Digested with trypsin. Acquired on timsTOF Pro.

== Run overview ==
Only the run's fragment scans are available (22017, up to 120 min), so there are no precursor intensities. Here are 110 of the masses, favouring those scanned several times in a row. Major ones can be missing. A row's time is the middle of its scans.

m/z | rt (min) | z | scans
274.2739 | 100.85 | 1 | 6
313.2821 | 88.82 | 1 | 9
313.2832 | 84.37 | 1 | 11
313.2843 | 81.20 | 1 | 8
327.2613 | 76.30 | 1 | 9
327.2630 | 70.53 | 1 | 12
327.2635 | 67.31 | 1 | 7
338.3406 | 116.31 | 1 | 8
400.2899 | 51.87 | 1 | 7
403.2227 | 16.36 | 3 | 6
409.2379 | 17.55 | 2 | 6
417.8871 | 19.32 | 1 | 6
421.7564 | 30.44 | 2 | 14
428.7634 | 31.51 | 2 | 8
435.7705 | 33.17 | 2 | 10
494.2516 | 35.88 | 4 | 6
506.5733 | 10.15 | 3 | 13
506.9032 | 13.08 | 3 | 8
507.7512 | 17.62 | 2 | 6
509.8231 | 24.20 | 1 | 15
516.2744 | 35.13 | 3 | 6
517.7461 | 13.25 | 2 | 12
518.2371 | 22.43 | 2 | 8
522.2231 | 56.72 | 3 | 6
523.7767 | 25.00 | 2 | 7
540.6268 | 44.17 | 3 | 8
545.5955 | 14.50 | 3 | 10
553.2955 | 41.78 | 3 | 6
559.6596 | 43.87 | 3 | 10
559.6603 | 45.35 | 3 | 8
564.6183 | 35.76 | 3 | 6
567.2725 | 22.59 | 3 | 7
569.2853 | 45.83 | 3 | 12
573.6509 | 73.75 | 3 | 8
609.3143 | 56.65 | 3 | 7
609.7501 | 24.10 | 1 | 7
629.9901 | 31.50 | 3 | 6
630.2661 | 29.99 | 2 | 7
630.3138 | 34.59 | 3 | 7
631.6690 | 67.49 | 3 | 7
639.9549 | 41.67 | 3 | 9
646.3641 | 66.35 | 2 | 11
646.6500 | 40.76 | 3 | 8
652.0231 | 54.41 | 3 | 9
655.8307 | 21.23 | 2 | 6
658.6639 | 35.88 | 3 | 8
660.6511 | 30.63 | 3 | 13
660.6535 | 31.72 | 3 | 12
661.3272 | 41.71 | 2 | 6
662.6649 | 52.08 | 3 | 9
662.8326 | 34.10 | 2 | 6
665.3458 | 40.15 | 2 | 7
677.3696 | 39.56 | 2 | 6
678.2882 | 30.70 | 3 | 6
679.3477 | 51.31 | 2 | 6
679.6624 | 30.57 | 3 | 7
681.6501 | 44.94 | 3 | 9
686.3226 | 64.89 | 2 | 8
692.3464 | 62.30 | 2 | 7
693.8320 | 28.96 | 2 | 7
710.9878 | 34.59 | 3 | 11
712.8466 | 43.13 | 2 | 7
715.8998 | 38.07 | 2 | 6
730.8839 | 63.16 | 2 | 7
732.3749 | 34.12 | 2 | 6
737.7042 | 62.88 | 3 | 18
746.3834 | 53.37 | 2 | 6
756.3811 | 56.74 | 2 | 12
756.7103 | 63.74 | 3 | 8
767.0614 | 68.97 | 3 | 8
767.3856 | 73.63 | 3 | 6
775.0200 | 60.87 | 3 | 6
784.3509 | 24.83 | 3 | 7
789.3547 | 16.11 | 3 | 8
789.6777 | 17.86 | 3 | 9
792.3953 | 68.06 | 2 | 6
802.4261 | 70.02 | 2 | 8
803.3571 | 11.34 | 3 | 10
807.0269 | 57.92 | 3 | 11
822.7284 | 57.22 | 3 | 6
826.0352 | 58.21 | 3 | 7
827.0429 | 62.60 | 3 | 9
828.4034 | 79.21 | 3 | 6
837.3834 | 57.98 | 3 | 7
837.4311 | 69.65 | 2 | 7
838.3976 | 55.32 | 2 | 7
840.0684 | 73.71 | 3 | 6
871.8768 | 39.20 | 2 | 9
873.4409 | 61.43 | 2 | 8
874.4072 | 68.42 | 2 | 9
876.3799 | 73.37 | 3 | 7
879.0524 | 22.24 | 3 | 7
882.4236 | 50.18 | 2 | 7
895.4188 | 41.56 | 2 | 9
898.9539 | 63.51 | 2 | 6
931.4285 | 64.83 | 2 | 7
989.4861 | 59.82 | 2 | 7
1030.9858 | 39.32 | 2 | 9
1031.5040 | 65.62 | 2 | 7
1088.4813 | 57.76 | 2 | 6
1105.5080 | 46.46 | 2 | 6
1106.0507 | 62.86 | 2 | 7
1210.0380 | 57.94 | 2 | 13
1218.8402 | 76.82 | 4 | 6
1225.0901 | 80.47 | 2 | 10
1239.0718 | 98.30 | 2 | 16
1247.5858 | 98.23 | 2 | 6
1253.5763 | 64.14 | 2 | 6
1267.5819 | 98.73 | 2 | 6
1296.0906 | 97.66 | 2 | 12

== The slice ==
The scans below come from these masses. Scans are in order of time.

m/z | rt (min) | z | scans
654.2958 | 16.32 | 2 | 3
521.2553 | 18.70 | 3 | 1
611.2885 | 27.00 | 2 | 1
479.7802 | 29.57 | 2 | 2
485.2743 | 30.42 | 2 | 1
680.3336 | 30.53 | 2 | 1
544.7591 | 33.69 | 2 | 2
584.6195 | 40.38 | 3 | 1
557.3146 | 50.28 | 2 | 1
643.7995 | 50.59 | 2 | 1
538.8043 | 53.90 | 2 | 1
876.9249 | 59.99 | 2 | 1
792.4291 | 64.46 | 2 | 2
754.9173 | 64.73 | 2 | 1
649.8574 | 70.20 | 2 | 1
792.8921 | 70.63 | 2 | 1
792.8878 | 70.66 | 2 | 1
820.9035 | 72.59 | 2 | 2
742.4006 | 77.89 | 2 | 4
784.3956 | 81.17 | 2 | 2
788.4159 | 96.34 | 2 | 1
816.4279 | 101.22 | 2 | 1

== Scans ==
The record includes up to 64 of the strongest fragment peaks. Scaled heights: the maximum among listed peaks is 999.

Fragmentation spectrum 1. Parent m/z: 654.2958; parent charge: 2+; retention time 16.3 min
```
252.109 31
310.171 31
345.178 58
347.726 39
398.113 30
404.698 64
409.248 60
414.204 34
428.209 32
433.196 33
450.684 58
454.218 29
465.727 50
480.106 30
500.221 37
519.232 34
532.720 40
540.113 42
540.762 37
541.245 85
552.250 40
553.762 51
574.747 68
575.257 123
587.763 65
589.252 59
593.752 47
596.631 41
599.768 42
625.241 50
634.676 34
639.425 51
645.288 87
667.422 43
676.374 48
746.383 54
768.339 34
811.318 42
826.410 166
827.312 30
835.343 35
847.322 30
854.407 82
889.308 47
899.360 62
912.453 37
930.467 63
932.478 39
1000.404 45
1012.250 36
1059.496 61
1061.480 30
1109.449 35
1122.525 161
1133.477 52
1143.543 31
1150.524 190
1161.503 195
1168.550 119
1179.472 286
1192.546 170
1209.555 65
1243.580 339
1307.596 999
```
Top candidate: M[+15.9949]TESYRDVYK [likely, 65%]
Ion assignments:
- p, 1307.596
- b9, 1161.503
- y6-NH3, 826.410
- p-H2O++, 645.288
- y7, 930.467
- b7, 899.360
- y8, 1059.496
- y3, 409.248
- y7-H2O, 912.453
- y9-NH3, 1143.543
- y2, 310.171

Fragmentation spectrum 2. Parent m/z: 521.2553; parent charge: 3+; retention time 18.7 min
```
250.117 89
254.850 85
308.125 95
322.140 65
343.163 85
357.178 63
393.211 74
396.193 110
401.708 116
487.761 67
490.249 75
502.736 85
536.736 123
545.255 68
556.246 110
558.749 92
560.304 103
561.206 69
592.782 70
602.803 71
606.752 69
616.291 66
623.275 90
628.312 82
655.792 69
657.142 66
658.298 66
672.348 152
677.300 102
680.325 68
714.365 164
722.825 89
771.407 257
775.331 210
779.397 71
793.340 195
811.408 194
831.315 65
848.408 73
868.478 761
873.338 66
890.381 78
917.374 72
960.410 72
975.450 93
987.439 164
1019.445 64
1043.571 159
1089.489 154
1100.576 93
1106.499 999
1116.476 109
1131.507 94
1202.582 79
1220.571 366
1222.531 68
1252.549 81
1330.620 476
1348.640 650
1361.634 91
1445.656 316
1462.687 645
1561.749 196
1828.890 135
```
Top candidate: VNEINYDRPENAK [probable, 90%]
Ion assignments:
- y11, 1348.640
- y12, 1462.687
- y11-H2O, 1330.620
- y12-NH3, 1445.656
- y7-H2O, 811.408
- b8-NH3, 987.439
- y9-NH3, 1089.489
- y8-NH3, 975.450
- b3, 343.163
- b8++, 502.736
- y10-NH3, 1202.582
- y9-NH3++, 545.255
- internal NEI, 357.178

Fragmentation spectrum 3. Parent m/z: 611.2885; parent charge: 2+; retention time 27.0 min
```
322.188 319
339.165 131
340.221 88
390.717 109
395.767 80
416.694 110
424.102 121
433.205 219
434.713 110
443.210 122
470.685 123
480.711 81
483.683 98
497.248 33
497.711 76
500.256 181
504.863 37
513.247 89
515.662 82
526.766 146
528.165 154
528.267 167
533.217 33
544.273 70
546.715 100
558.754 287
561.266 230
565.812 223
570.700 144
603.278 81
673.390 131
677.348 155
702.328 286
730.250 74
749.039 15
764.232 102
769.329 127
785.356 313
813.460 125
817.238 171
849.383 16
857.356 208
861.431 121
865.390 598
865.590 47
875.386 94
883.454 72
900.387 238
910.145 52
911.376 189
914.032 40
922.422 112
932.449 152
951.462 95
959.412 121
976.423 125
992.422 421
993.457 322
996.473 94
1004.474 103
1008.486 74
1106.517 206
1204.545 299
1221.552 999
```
Top candidate: DLQYHQDFR [confident, 98%]
Ion assignments:
- y6, 865.390
- y7, 993.457
- y2, 322.188
- b6, 785.356
- y5, 702.328
- b7, 900.387
- y6++, 433.205
- y8, 1106.517
- b3-H2O, 339.165
- y7-NH3, 976.423

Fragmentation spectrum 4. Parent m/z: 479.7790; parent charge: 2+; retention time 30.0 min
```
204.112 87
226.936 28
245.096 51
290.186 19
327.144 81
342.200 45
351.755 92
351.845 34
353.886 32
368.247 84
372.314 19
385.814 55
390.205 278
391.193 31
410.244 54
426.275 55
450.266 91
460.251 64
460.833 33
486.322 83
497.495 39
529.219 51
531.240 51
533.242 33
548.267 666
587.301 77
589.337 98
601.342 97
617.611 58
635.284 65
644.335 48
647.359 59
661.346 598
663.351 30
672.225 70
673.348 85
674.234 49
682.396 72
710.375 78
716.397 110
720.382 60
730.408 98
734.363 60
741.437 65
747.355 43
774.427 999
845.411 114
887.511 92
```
Top candidate: ALLISAQDK [confident, 99%]
Ion assignments:
- y7, 774.427
- y5, 548.267
- y6, 661.346
- y8, 887.511
- y5-NH3, 531.240

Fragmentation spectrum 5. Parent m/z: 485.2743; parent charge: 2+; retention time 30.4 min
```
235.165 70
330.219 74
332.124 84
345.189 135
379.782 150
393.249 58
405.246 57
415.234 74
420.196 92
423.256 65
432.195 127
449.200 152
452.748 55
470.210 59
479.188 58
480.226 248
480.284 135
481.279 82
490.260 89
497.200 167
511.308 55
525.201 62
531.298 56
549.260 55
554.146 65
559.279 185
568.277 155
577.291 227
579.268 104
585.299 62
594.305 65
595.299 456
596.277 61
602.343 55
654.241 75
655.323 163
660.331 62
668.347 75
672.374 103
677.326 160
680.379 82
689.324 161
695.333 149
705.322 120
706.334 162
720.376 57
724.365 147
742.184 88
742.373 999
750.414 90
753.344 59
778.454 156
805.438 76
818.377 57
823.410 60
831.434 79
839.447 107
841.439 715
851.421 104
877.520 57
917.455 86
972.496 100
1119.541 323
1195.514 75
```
Top candidate: KVFDSFVK [confident, 99%]
Ion assignments:
- y6, 742.373
- y7, 841.439
- y5, 595.299
- b5, 577.291
- b5-H2O, 559.279
- internal FDSF, 497.200
- internal VFDS, 449.200
- b6, 724.365
- y4, 480.284
- b4, 490.260
- b7-H2O, 805.438
- y3, 393.249

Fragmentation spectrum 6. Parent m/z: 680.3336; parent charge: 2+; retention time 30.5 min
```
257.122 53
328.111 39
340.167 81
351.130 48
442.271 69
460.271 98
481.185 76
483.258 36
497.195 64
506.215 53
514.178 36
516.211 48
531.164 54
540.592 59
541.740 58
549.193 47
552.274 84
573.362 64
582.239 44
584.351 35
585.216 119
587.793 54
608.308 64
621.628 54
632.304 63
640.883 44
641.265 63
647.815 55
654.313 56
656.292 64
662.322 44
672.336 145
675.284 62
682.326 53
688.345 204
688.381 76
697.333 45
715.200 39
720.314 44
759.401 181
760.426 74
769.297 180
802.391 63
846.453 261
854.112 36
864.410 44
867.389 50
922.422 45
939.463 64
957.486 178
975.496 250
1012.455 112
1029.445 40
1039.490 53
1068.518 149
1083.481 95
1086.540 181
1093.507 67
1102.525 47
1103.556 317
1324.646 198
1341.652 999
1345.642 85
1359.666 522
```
Top candidate: QQQESADIEALK [confident, 99%]
Ion assignments:
- p, 1359.666
- y10, 1103.556
- y8, 846.453
- y9, 975.496
- y10-NH3, 1086.540
- b7-H2O, 769.297
- y9-H2O, 957.486
- y4, 460.271
- y10++, 552.274
- y6, 688.381
- y4-H2O, 442.271
- y5, 573.362
- b4-NH3, 497.195
- b2, 257.122
- b9, 1029.445

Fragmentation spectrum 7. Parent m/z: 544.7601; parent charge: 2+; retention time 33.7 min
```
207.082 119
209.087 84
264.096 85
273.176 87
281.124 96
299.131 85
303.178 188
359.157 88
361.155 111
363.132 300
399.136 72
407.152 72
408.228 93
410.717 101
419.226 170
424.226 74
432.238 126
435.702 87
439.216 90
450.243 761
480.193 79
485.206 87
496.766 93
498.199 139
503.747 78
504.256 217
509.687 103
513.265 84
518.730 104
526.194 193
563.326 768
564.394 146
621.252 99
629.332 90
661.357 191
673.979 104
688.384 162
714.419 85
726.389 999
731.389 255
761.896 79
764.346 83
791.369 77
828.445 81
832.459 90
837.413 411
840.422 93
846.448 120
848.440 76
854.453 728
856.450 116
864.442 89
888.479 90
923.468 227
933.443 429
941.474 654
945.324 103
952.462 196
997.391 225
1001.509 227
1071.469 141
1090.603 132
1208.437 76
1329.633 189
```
Top candidate: M[+15.9949]SQYIFGAR [confident, 99%]
Ion assignments:
- y6, 726.389
- y5, 563.326
- y4, 450.243
- y7, 854.453
- y8, 941.474
- y7-NH3, 837.413
- b3, 363.132
- y8-H2O, 923.468
- b4, 526.194
- y3, 303.178
- a4, 498.199
- a2, 207.082
- b3-CH4SO, 299.131

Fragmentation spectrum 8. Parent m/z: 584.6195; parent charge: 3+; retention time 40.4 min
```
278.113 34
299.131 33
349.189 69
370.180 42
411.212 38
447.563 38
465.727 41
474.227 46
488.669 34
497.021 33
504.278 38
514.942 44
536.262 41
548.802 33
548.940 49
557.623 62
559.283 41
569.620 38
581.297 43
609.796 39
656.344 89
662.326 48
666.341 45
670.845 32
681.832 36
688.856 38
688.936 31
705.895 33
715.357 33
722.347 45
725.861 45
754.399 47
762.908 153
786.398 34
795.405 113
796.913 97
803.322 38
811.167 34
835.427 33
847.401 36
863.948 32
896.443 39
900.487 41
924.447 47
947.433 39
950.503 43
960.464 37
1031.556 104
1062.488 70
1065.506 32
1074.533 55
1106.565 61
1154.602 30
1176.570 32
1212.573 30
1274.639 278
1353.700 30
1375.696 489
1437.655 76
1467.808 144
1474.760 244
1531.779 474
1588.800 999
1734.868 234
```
Top candidate: YGGVTNM[+15.9949]LDRLSNPAK [probable, 90%]
Ion assignments:
- y15, 1588.800
- y12, 1375.696
- y14, 1531.779
- y11, 1274.639
- y13, 1474.760
- b13, 1437.655
- b12++, 662.326
- y8, 900.487
- b11-H2O++, 609.796
- b3, 278.113
- y15-NH3++, 786.398
- internal SNP, 299.131

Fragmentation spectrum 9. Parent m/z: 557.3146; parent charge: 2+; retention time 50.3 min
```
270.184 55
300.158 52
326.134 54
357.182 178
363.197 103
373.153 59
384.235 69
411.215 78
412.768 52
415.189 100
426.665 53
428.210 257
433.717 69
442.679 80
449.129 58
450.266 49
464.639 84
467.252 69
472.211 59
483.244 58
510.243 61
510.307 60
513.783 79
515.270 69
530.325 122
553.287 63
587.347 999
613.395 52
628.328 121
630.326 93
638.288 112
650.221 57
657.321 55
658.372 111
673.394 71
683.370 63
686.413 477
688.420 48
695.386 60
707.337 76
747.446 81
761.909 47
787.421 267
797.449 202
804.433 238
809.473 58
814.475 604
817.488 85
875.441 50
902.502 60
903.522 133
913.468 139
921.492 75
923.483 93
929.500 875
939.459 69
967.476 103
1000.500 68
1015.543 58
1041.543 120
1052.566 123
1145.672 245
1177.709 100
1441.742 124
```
Top candidate: ALDQVGLEIR [confident, 99%]
Ion assignments:
- y5, 587.347
- y8, 929.500
- y7, 814.475
- y6, 686.413
- b4, 428.210
- y7-NH3, 797.449
- y4, 530.325
- b9-H2O, 921.492
- b3, 300.158

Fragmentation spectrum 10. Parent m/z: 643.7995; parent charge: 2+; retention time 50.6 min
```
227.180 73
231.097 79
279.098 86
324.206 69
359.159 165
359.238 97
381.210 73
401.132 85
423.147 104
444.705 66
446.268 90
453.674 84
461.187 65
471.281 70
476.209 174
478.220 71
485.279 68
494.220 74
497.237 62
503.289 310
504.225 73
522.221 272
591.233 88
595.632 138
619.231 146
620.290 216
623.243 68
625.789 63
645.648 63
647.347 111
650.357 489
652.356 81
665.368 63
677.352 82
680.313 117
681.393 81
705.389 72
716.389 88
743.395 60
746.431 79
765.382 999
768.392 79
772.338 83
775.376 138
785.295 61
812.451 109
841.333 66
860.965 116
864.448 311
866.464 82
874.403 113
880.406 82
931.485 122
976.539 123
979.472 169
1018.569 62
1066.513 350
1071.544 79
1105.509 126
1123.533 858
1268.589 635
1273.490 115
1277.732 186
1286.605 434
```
Top candidate: YGSDVDFGSLAR [confident, 99%]
Ion assignments:
- y7, 765.382
- y11, 1123.533
- y6, 650.357
- y10, 1066.513
- y8, 864.448
- y5, 503.289
- b5, 522.221
- y9, 979.472
- b6-H2O, 619.231
- y11-H2O, 1105.509
- b4, 423.147
- y3, 359.238
- y4, 446.268
- a5, 494.220
- y5-H2O, 485.279
- b8, 841.333

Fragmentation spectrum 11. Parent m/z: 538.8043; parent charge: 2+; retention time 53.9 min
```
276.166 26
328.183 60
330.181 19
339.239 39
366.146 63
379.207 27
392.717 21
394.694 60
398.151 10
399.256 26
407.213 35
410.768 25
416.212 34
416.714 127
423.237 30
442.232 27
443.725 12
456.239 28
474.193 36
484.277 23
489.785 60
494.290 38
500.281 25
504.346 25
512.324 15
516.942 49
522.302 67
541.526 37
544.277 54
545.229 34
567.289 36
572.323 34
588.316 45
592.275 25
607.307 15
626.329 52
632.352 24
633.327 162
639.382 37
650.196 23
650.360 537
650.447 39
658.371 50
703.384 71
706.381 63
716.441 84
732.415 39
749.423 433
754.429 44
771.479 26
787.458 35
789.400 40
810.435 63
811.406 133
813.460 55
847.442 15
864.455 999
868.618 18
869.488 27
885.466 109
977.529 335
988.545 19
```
Top candidate: VIDVQVFTR [confident, 99%]
Ion assignments:
- y7, 864.455
- y5, 650.360
- y6, 749.423
- y8, 977.529
- y5-NH3, 633.327
- b8-NH3, 885.466
- y4, 522.302
- b3, 328.183
- y6-NH3, 732.415
- y3, 423.237
- y2, 276.166
- y5-H2O, 632.352
- y7-NH3, 847.442

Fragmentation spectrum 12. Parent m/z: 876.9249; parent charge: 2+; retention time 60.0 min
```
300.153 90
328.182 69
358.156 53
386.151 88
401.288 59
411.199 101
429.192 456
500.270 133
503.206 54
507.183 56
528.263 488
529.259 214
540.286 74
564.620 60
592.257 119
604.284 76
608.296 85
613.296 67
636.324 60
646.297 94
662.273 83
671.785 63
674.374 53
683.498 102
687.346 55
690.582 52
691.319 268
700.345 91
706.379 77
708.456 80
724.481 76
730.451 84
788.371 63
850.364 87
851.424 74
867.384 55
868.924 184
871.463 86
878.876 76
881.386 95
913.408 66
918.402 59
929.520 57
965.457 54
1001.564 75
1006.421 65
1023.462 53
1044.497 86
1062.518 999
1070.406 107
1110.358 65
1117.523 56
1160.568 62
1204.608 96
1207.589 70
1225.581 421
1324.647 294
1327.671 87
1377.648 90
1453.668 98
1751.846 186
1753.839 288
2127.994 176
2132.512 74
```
Top candidate: AEVEVYPNSQLFGDGK [confident, 99%]
Ion assignments:
- y10, 1062.518
- b5, 528.263
- b4, 429.192
- y11, 1225.581
- y12, 1324.647
- b6, 691.319
- a5, 500.270
- y13, 1453.668
- b3, 300.153
- b12, 1377.648
- y10-H2O, 1044.497
- y11-H2O++, 604.284
- y8, 851.424
- y11-H2O, 1207.589
- internal VEV, 328.182
- y11++, 613.296
- b7, 788.371
- y6, 636.324
- b10, 1117.523
- y9, 965.457
- internal EVE, 358.156

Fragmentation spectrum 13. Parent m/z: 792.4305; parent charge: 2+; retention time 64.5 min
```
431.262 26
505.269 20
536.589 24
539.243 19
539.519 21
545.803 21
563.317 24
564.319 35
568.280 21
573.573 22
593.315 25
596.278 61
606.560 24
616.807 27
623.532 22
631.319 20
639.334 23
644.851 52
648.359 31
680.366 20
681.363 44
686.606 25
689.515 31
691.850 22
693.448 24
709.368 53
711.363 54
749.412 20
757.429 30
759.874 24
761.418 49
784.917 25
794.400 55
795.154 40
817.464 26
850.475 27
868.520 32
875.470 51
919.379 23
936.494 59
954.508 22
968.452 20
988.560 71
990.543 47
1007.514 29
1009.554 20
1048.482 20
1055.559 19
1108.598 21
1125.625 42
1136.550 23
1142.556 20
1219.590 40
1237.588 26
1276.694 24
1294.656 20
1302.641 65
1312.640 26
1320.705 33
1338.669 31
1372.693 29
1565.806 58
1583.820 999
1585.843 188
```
Top candidate: [-17.0265]-QIAYHLNIAETTVK [confident, 99%]
Ion assignments:
- y9, 988.560
- b5, 596.278
- b8, 936.494
- b6, 709.368
- y11++, 644.851
- y8, 875.470
- y10, 1125.625
- b11-H2O, 1219.590
- y6, 648.359
- b12, 1338.669
- b9, 1007.514
- y10++, 563.317
- y10-NH3, 1108.598
- y12++, 680.366
- y6-NH3, 631.319

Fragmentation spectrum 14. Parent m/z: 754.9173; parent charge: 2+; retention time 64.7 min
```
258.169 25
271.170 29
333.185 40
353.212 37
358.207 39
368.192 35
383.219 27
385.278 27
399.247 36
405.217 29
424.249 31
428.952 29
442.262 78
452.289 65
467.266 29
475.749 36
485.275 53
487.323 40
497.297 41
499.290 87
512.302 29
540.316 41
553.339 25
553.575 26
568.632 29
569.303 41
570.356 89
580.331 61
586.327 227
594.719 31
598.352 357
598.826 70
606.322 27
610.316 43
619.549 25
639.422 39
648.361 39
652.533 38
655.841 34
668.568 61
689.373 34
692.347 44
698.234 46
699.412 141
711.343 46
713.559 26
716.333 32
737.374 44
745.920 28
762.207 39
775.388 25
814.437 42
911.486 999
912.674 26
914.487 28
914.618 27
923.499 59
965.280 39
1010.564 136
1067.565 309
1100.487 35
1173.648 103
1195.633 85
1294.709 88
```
Top candidate: LTVQGVPDIPGVASR [confident, 99%]
Ion assignments:
- y9, 911.486
- b6, 598.352
- y11, 1067.565
- y6, 586.327
- y7, 699.412
- y10, 1010.564
- a6, 570.356
- y13, 1294.709
- b5, 499.290
- y12, 1195.633
- b4, 442.262
- b6-H2O, 580.331
- b9, 923.499
- y8, 814.437
- y6-NH3, 569.303
- y3, 333.185
- y14-H2O++, 689.373
- b4-H2O, 424.249
- p-H2O++, 745.920

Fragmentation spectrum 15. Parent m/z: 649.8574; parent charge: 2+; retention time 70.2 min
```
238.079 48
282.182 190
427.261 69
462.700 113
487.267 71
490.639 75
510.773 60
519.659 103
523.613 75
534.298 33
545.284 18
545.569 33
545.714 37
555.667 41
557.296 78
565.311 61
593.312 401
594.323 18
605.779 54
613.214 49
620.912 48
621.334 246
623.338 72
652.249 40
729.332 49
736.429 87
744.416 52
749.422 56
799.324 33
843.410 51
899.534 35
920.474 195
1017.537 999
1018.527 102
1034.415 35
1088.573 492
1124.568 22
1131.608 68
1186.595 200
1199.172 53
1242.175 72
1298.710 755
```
Top candidate: LPAPGEIAIFDR [confident, 99%]
Ion assignments:
- y9, 1017.537
- p, 1298.710
- y10, 1088.573
- y11++, 593.312
- y5, 621.334
- y8, 920.474
- b3, 282.182
- b8, 749.422

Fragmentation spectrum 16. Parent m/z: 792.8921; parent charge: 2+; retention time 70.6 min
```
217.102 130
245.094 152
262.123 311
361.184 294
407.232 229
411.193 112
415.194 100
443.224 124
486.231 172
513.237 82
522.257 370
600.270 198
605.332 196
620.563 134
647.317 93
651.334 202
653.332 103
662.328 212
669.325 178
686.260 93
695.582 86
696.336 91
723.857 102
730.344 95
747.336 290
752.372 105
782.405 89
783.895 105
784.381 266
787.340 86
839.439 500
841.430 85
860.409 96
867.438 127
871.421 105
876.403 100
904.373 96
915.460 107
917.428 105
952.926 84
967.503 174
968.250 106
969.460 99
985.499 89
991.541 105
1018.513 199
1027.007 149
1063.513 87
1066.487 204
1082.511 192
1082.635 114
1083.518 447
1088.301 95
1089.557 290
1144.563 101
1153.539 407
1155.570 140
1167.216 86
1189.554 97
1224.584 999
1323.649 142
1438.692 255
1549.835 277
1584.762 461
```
Top candidate: FNVAAN[+0.9840]QGLFDLM[+15.9949]K [likely, 65%]; else FNVAANQ[+0.9840]GLFDLM[+15.9949]K [unlikely, 35%]
The site of the modification is ambiguous.
Ion assignments for the first candidate:
- y11, 1224.584
- y7, 839.439
- p, 1584.762
- y10, 1153.539
- y4, 522.257
- b3, 361.184
- y10-CH4SO, 1089.557
- p-NH3++, 784.381
- y3, 407.232
- y12++, 662.328
- y9-CH4SO, 1018.513
- b6-H2O, 600.270
- y9, 1082.511
- y5, 669.325
- y8, 967.503
- b5-NH3, 486.231
- b2-NH3, 245.094
- y12, 1323.649
- y12-H2O++, 653.332
- b4-NH3, 415.194
- y6, 782.405
- b10, 1063.513

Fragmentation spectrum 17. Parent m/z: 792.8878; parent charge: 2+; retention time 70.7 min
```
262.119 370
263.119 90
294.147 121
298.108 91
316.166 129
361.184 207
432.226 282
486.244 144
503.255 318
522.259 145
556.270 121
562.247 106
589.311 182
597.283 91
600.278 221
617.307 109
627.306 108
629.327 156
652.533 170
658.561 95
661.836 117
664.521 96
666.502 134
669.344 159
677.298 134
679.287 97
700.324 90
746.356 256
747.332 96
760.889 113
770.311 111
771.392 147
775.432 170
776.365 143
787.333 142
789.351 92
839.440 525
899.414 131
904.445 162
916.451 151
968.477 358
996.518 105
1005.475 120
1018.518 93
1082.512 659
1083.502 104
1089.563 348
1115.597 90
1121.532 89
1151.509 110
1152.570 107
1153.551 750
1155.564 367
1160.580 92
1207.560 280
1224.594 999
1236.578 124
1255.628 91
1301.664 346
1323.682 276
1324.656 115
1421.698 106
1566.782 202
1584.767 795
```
Top candidate: FNVAANQ[+0.9840]GLFDLM[+15.9949]K [confident, 99%]
Ion assignments:
- y11, 1224.594
- p, 1584.767
- y10, 1153.551
- y9, 1082.512
- y7, 839.440
- b2, 262.119
- y8, 968.477
- y10-CH4SO, 1089.563
- b5, 503.255
- b4, 432.226
- y11-NH3, 1207.560
- y12, 1323.682
- b7, 746.356
- b6-NH3, 600.278
- b3, 361.184
- a6, 589.311
- y7-CH4SO, 775.432
- b9, 916.451
- y4, 522.259
- b5-NH3, 486.244
- b9-NH3, 899.414
- y2, 294.147
- p-CH4SO++, 760.889
- b6, 617.307
- y9-CH4SO, 1018.518

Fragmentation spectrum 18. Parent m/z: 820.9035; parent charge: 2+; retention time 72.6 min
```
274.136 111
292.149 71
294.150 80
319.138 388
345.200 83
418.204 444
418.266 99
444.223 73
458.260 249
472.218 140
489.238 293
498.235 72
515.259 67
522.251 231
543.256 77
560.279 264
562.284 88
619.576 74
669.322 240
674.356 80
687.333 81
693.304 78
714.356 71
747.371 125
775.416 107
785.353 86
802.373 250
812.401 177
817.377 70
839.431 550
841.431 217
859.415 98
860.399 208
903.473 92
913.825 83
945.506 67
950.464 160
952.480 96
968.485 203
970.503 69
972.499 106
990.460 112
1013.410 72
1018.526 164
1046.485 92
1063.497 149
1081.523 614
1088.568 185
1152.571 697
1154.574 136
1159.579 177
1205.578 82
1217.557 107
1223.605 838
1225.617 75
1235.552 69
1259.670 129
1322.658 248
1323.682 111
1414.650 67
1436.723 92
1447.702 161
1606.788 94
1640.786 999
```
Against scan 17, the neutral mass is about 56.03 Da heavier. The peaks in common include scan 17's y2, y4 and y7. Shifted by that mass: scan 17's b7 to 802.373, b9 to 972.499.
Top candidate: [+57.0215]-FNVAANQGLFDLM[+15.9949]K [possible, 60%]
Ion assignments:
- y11, 1223.605
- y10, 1152.571
- y9, 1081.523
- y7, 839.431
- b3, 418.204
- b2, 319.138
- b4, 489.238
- b5, 560.279
- b7, 802.373
- y4-CH4SO, 458.260
- y12, 1322.658
- y5, 669.322
- y4, 522.251
- y10-CH4SO, 1088.568
- p-NH3++, 812.401
- y8-NH3, 950.464
- y9-H2O, 1063.497
- b4-NH3, 472.218
- b11-NH3, 1217.557
- b9, 972.499
- b8, 859.415
- y13, 1436.723
- b7-NH3, 785.353
- y11-H2O, 1205.578
- y2, 294.150
- b5-NH3, 543.256

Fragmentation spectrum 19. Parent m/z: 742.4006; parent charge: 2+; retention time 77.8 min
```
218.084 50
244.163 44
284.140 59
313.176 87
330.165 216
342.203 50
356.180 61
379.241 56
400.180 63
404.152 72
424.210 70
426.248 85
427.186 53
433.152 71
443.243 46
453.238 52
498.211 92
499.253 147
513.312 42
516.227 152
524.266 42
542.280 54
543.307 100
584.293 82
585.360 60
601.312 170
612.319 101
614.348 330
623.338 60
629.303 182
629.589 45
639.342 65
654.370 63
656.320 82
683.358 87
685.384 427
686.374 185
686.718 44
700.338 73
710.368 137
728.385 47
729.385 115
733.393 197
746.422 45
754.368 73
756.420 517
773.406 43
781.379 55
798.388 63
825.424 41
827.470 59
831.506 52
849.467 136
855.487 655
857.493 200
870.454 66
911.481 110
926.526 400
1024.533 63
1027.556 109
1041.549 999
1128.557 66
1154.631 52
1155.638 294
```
Top candidate: unknown

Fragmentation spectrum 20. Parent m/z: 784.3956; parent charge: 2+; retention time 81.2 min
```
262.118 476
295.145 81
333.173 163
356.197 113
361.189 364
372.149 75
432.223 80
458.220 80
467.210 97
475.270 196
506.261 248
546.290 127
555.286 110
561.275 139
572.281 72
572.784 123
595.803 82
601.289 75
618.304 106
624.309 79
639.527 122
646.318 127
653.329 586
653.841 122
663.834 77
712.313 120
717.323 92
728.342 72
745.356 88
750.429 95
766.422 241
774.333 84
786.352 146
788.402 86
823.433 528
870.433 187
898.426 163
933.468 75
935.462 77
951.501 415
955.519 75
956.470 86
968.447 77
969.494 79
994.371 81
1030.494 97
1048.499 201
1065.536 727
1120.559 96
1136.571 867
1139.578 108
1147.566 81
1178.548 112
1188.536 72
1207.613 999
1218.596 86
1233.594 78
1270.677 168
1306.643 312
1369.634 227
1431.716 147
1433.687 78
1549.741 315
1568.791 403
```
Relative to scan 17, the neutral mass is about 16.98 Da lighter. The peaks in common include that scan's b2, b3 and b4. Moved by the same mass: scan 17's y8 to 951.501, y9 to 1065.536, y10 to 1136.571, y11 to 1207.613.
Top candidate: FNVAANQGLFDLMK [confident, 99%]
Ion assignments:
- y11, 1207.613
- y10, 1136.571
- y9, 1065.536
- y5, 653.329
- y7, 823.433
- b2, 262.118
- y8, 951.501
- b3, 361.189
- y4, 506.261
- y6, 766.422
- y9-NH3, 1048.499
- b9-NH3, 898.426
- y12++, 653.841
- b7, 745.356
- y11-NH3++, 595.803
- b4, 432.223
- y8-H2O, 933.468
- b7-NH3, 728.342

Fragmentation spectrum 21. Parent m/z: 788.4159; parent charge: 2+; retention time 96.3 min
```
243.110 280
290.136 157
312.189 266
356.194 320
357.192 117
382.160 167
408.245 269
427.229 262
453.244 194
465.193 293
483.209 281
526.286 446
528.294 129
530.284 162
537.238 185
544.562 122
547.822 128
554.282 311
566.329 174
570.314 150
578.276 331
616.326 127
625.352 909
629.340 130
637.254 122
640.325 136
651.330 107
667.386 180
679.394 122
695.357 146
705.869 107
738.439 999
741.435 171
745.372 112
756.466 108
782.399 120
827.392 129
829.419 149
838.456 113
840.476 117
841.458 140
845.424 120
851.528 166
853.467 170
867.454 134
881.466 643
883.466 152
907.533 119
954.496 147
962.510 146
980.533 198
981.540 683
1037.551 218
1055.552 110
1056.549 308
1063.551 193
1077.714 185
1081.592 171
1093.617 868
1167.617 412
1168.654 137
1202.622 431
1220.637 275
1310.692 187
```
Top candidate: GGQLPLTDVVITDTF [confident, 99%]
Ion assignments:
- internal PLTDVV, 625.352
- b11, 1093.617
- b9, 881.466
- internal PLTDV, 526.286
- y11-H2O, 1202.622
- y5-H2O, 578.276
- b4, 356.194
- y4-H2O, 465.193
- y4, 483.209
- b3, 243.110
- y11, 1220.637
- internal PLT, 312.189
- b10, 980.533
- b5, 453.244
- b7, 667.386
- b6, 566.329
- y3, 382.160
- y6, 695.357
- b8, 782.399

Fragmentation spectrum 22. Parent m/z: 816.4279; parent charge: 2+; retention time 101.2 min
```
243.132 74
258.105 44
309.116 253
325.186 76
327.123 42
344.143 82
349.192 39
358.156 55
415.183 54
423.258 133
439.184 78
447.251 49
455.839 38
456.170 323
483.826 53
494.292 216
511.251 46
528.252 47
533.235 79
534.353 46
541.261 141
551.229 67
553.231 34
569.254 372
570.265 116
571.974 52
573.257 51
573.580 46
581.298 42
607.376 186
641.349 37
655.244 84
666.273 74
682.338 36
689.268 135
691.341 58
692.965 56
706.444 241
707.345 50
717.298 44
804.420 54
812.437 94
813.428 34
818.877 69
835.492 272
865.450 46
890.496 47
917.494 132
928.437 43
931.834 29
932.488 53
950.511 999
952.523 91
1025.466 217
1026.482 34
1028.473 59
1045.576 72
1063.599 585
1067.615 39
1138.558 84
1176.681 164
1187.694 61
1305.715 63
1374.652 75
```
Top candidate: [-17.0265]-QSQELLDEVIAYIK [confident, 99%]
Ion assignments:
- y8, 950.511
- y9, 1063.599
- b5, 569.254
- b4, 456.170
- y7, 835.492
- b3-H2O, 309.116
- y6, 706.444
- b9, 1025.466
- y4, 494.292
- y5, 607.376
- y10, 1176.681
- a5, 541.261
- y3, 423.258
- b10, 1138.558
- internal DEV, 344.143
- internal EL, 243.132
- y9-H2O, 1045.576
- y11, 1305.715
- internal LDE, 358.156
- internal QE, 258.105
- b3, 327.123
- b6, 682.338

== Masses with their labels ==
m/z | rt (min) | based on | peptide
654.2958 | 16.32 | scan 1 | M[+15.9949]TESYRDVYK (uncertain)
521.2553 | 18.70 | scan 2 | VNEINYDRPENAK
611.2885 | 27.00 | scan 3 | DLQYHQDFR
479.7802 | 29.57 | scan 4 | ALLISAQDK
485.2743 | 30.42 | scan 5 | KVFDSFVK
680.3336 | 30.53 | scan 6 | QQQESADIEALK
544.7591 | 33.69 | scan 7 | M[+15.9949]SQYIFGAR
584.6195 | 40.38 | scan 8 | YGGVTNM[+15.9949]LDRLSNPAK
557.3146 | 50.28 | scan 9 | ALDQVGLEIR
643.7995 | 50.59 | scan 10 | YGSDVDFGSLAR
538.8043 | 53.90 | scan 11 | VIDVQVFTR
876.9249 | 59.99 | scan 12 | AEVEVYPNSQLFGDGK
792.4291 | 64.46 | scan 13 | [-17.0265]-QIAYHLNIAETTVK
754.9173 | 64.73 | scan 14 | LTVQGVPDIPGVASR
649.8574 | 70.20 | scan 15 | LPAPGEIAIFDR
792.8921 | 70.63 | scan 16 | FNVAAN[+0.9840]QGLFDLM[+15.9949]K (site uncertain)
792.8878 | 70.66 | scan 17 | FNVAANQ[+0.9840]GLFDLM[+15.9949]K
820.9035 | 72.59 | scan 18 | [+57.0215]-FNVAANQGLFDLM[+15.9949]K (uncertain)
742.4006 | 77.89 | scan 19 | unlabelled
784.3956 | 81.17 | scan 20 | FNVAANQGLFDLMK
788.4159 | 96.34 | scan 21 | GGQLPLTDVVITDTF
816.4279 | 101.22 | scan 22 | [-17.0265]-QSQELLDEVIAYIK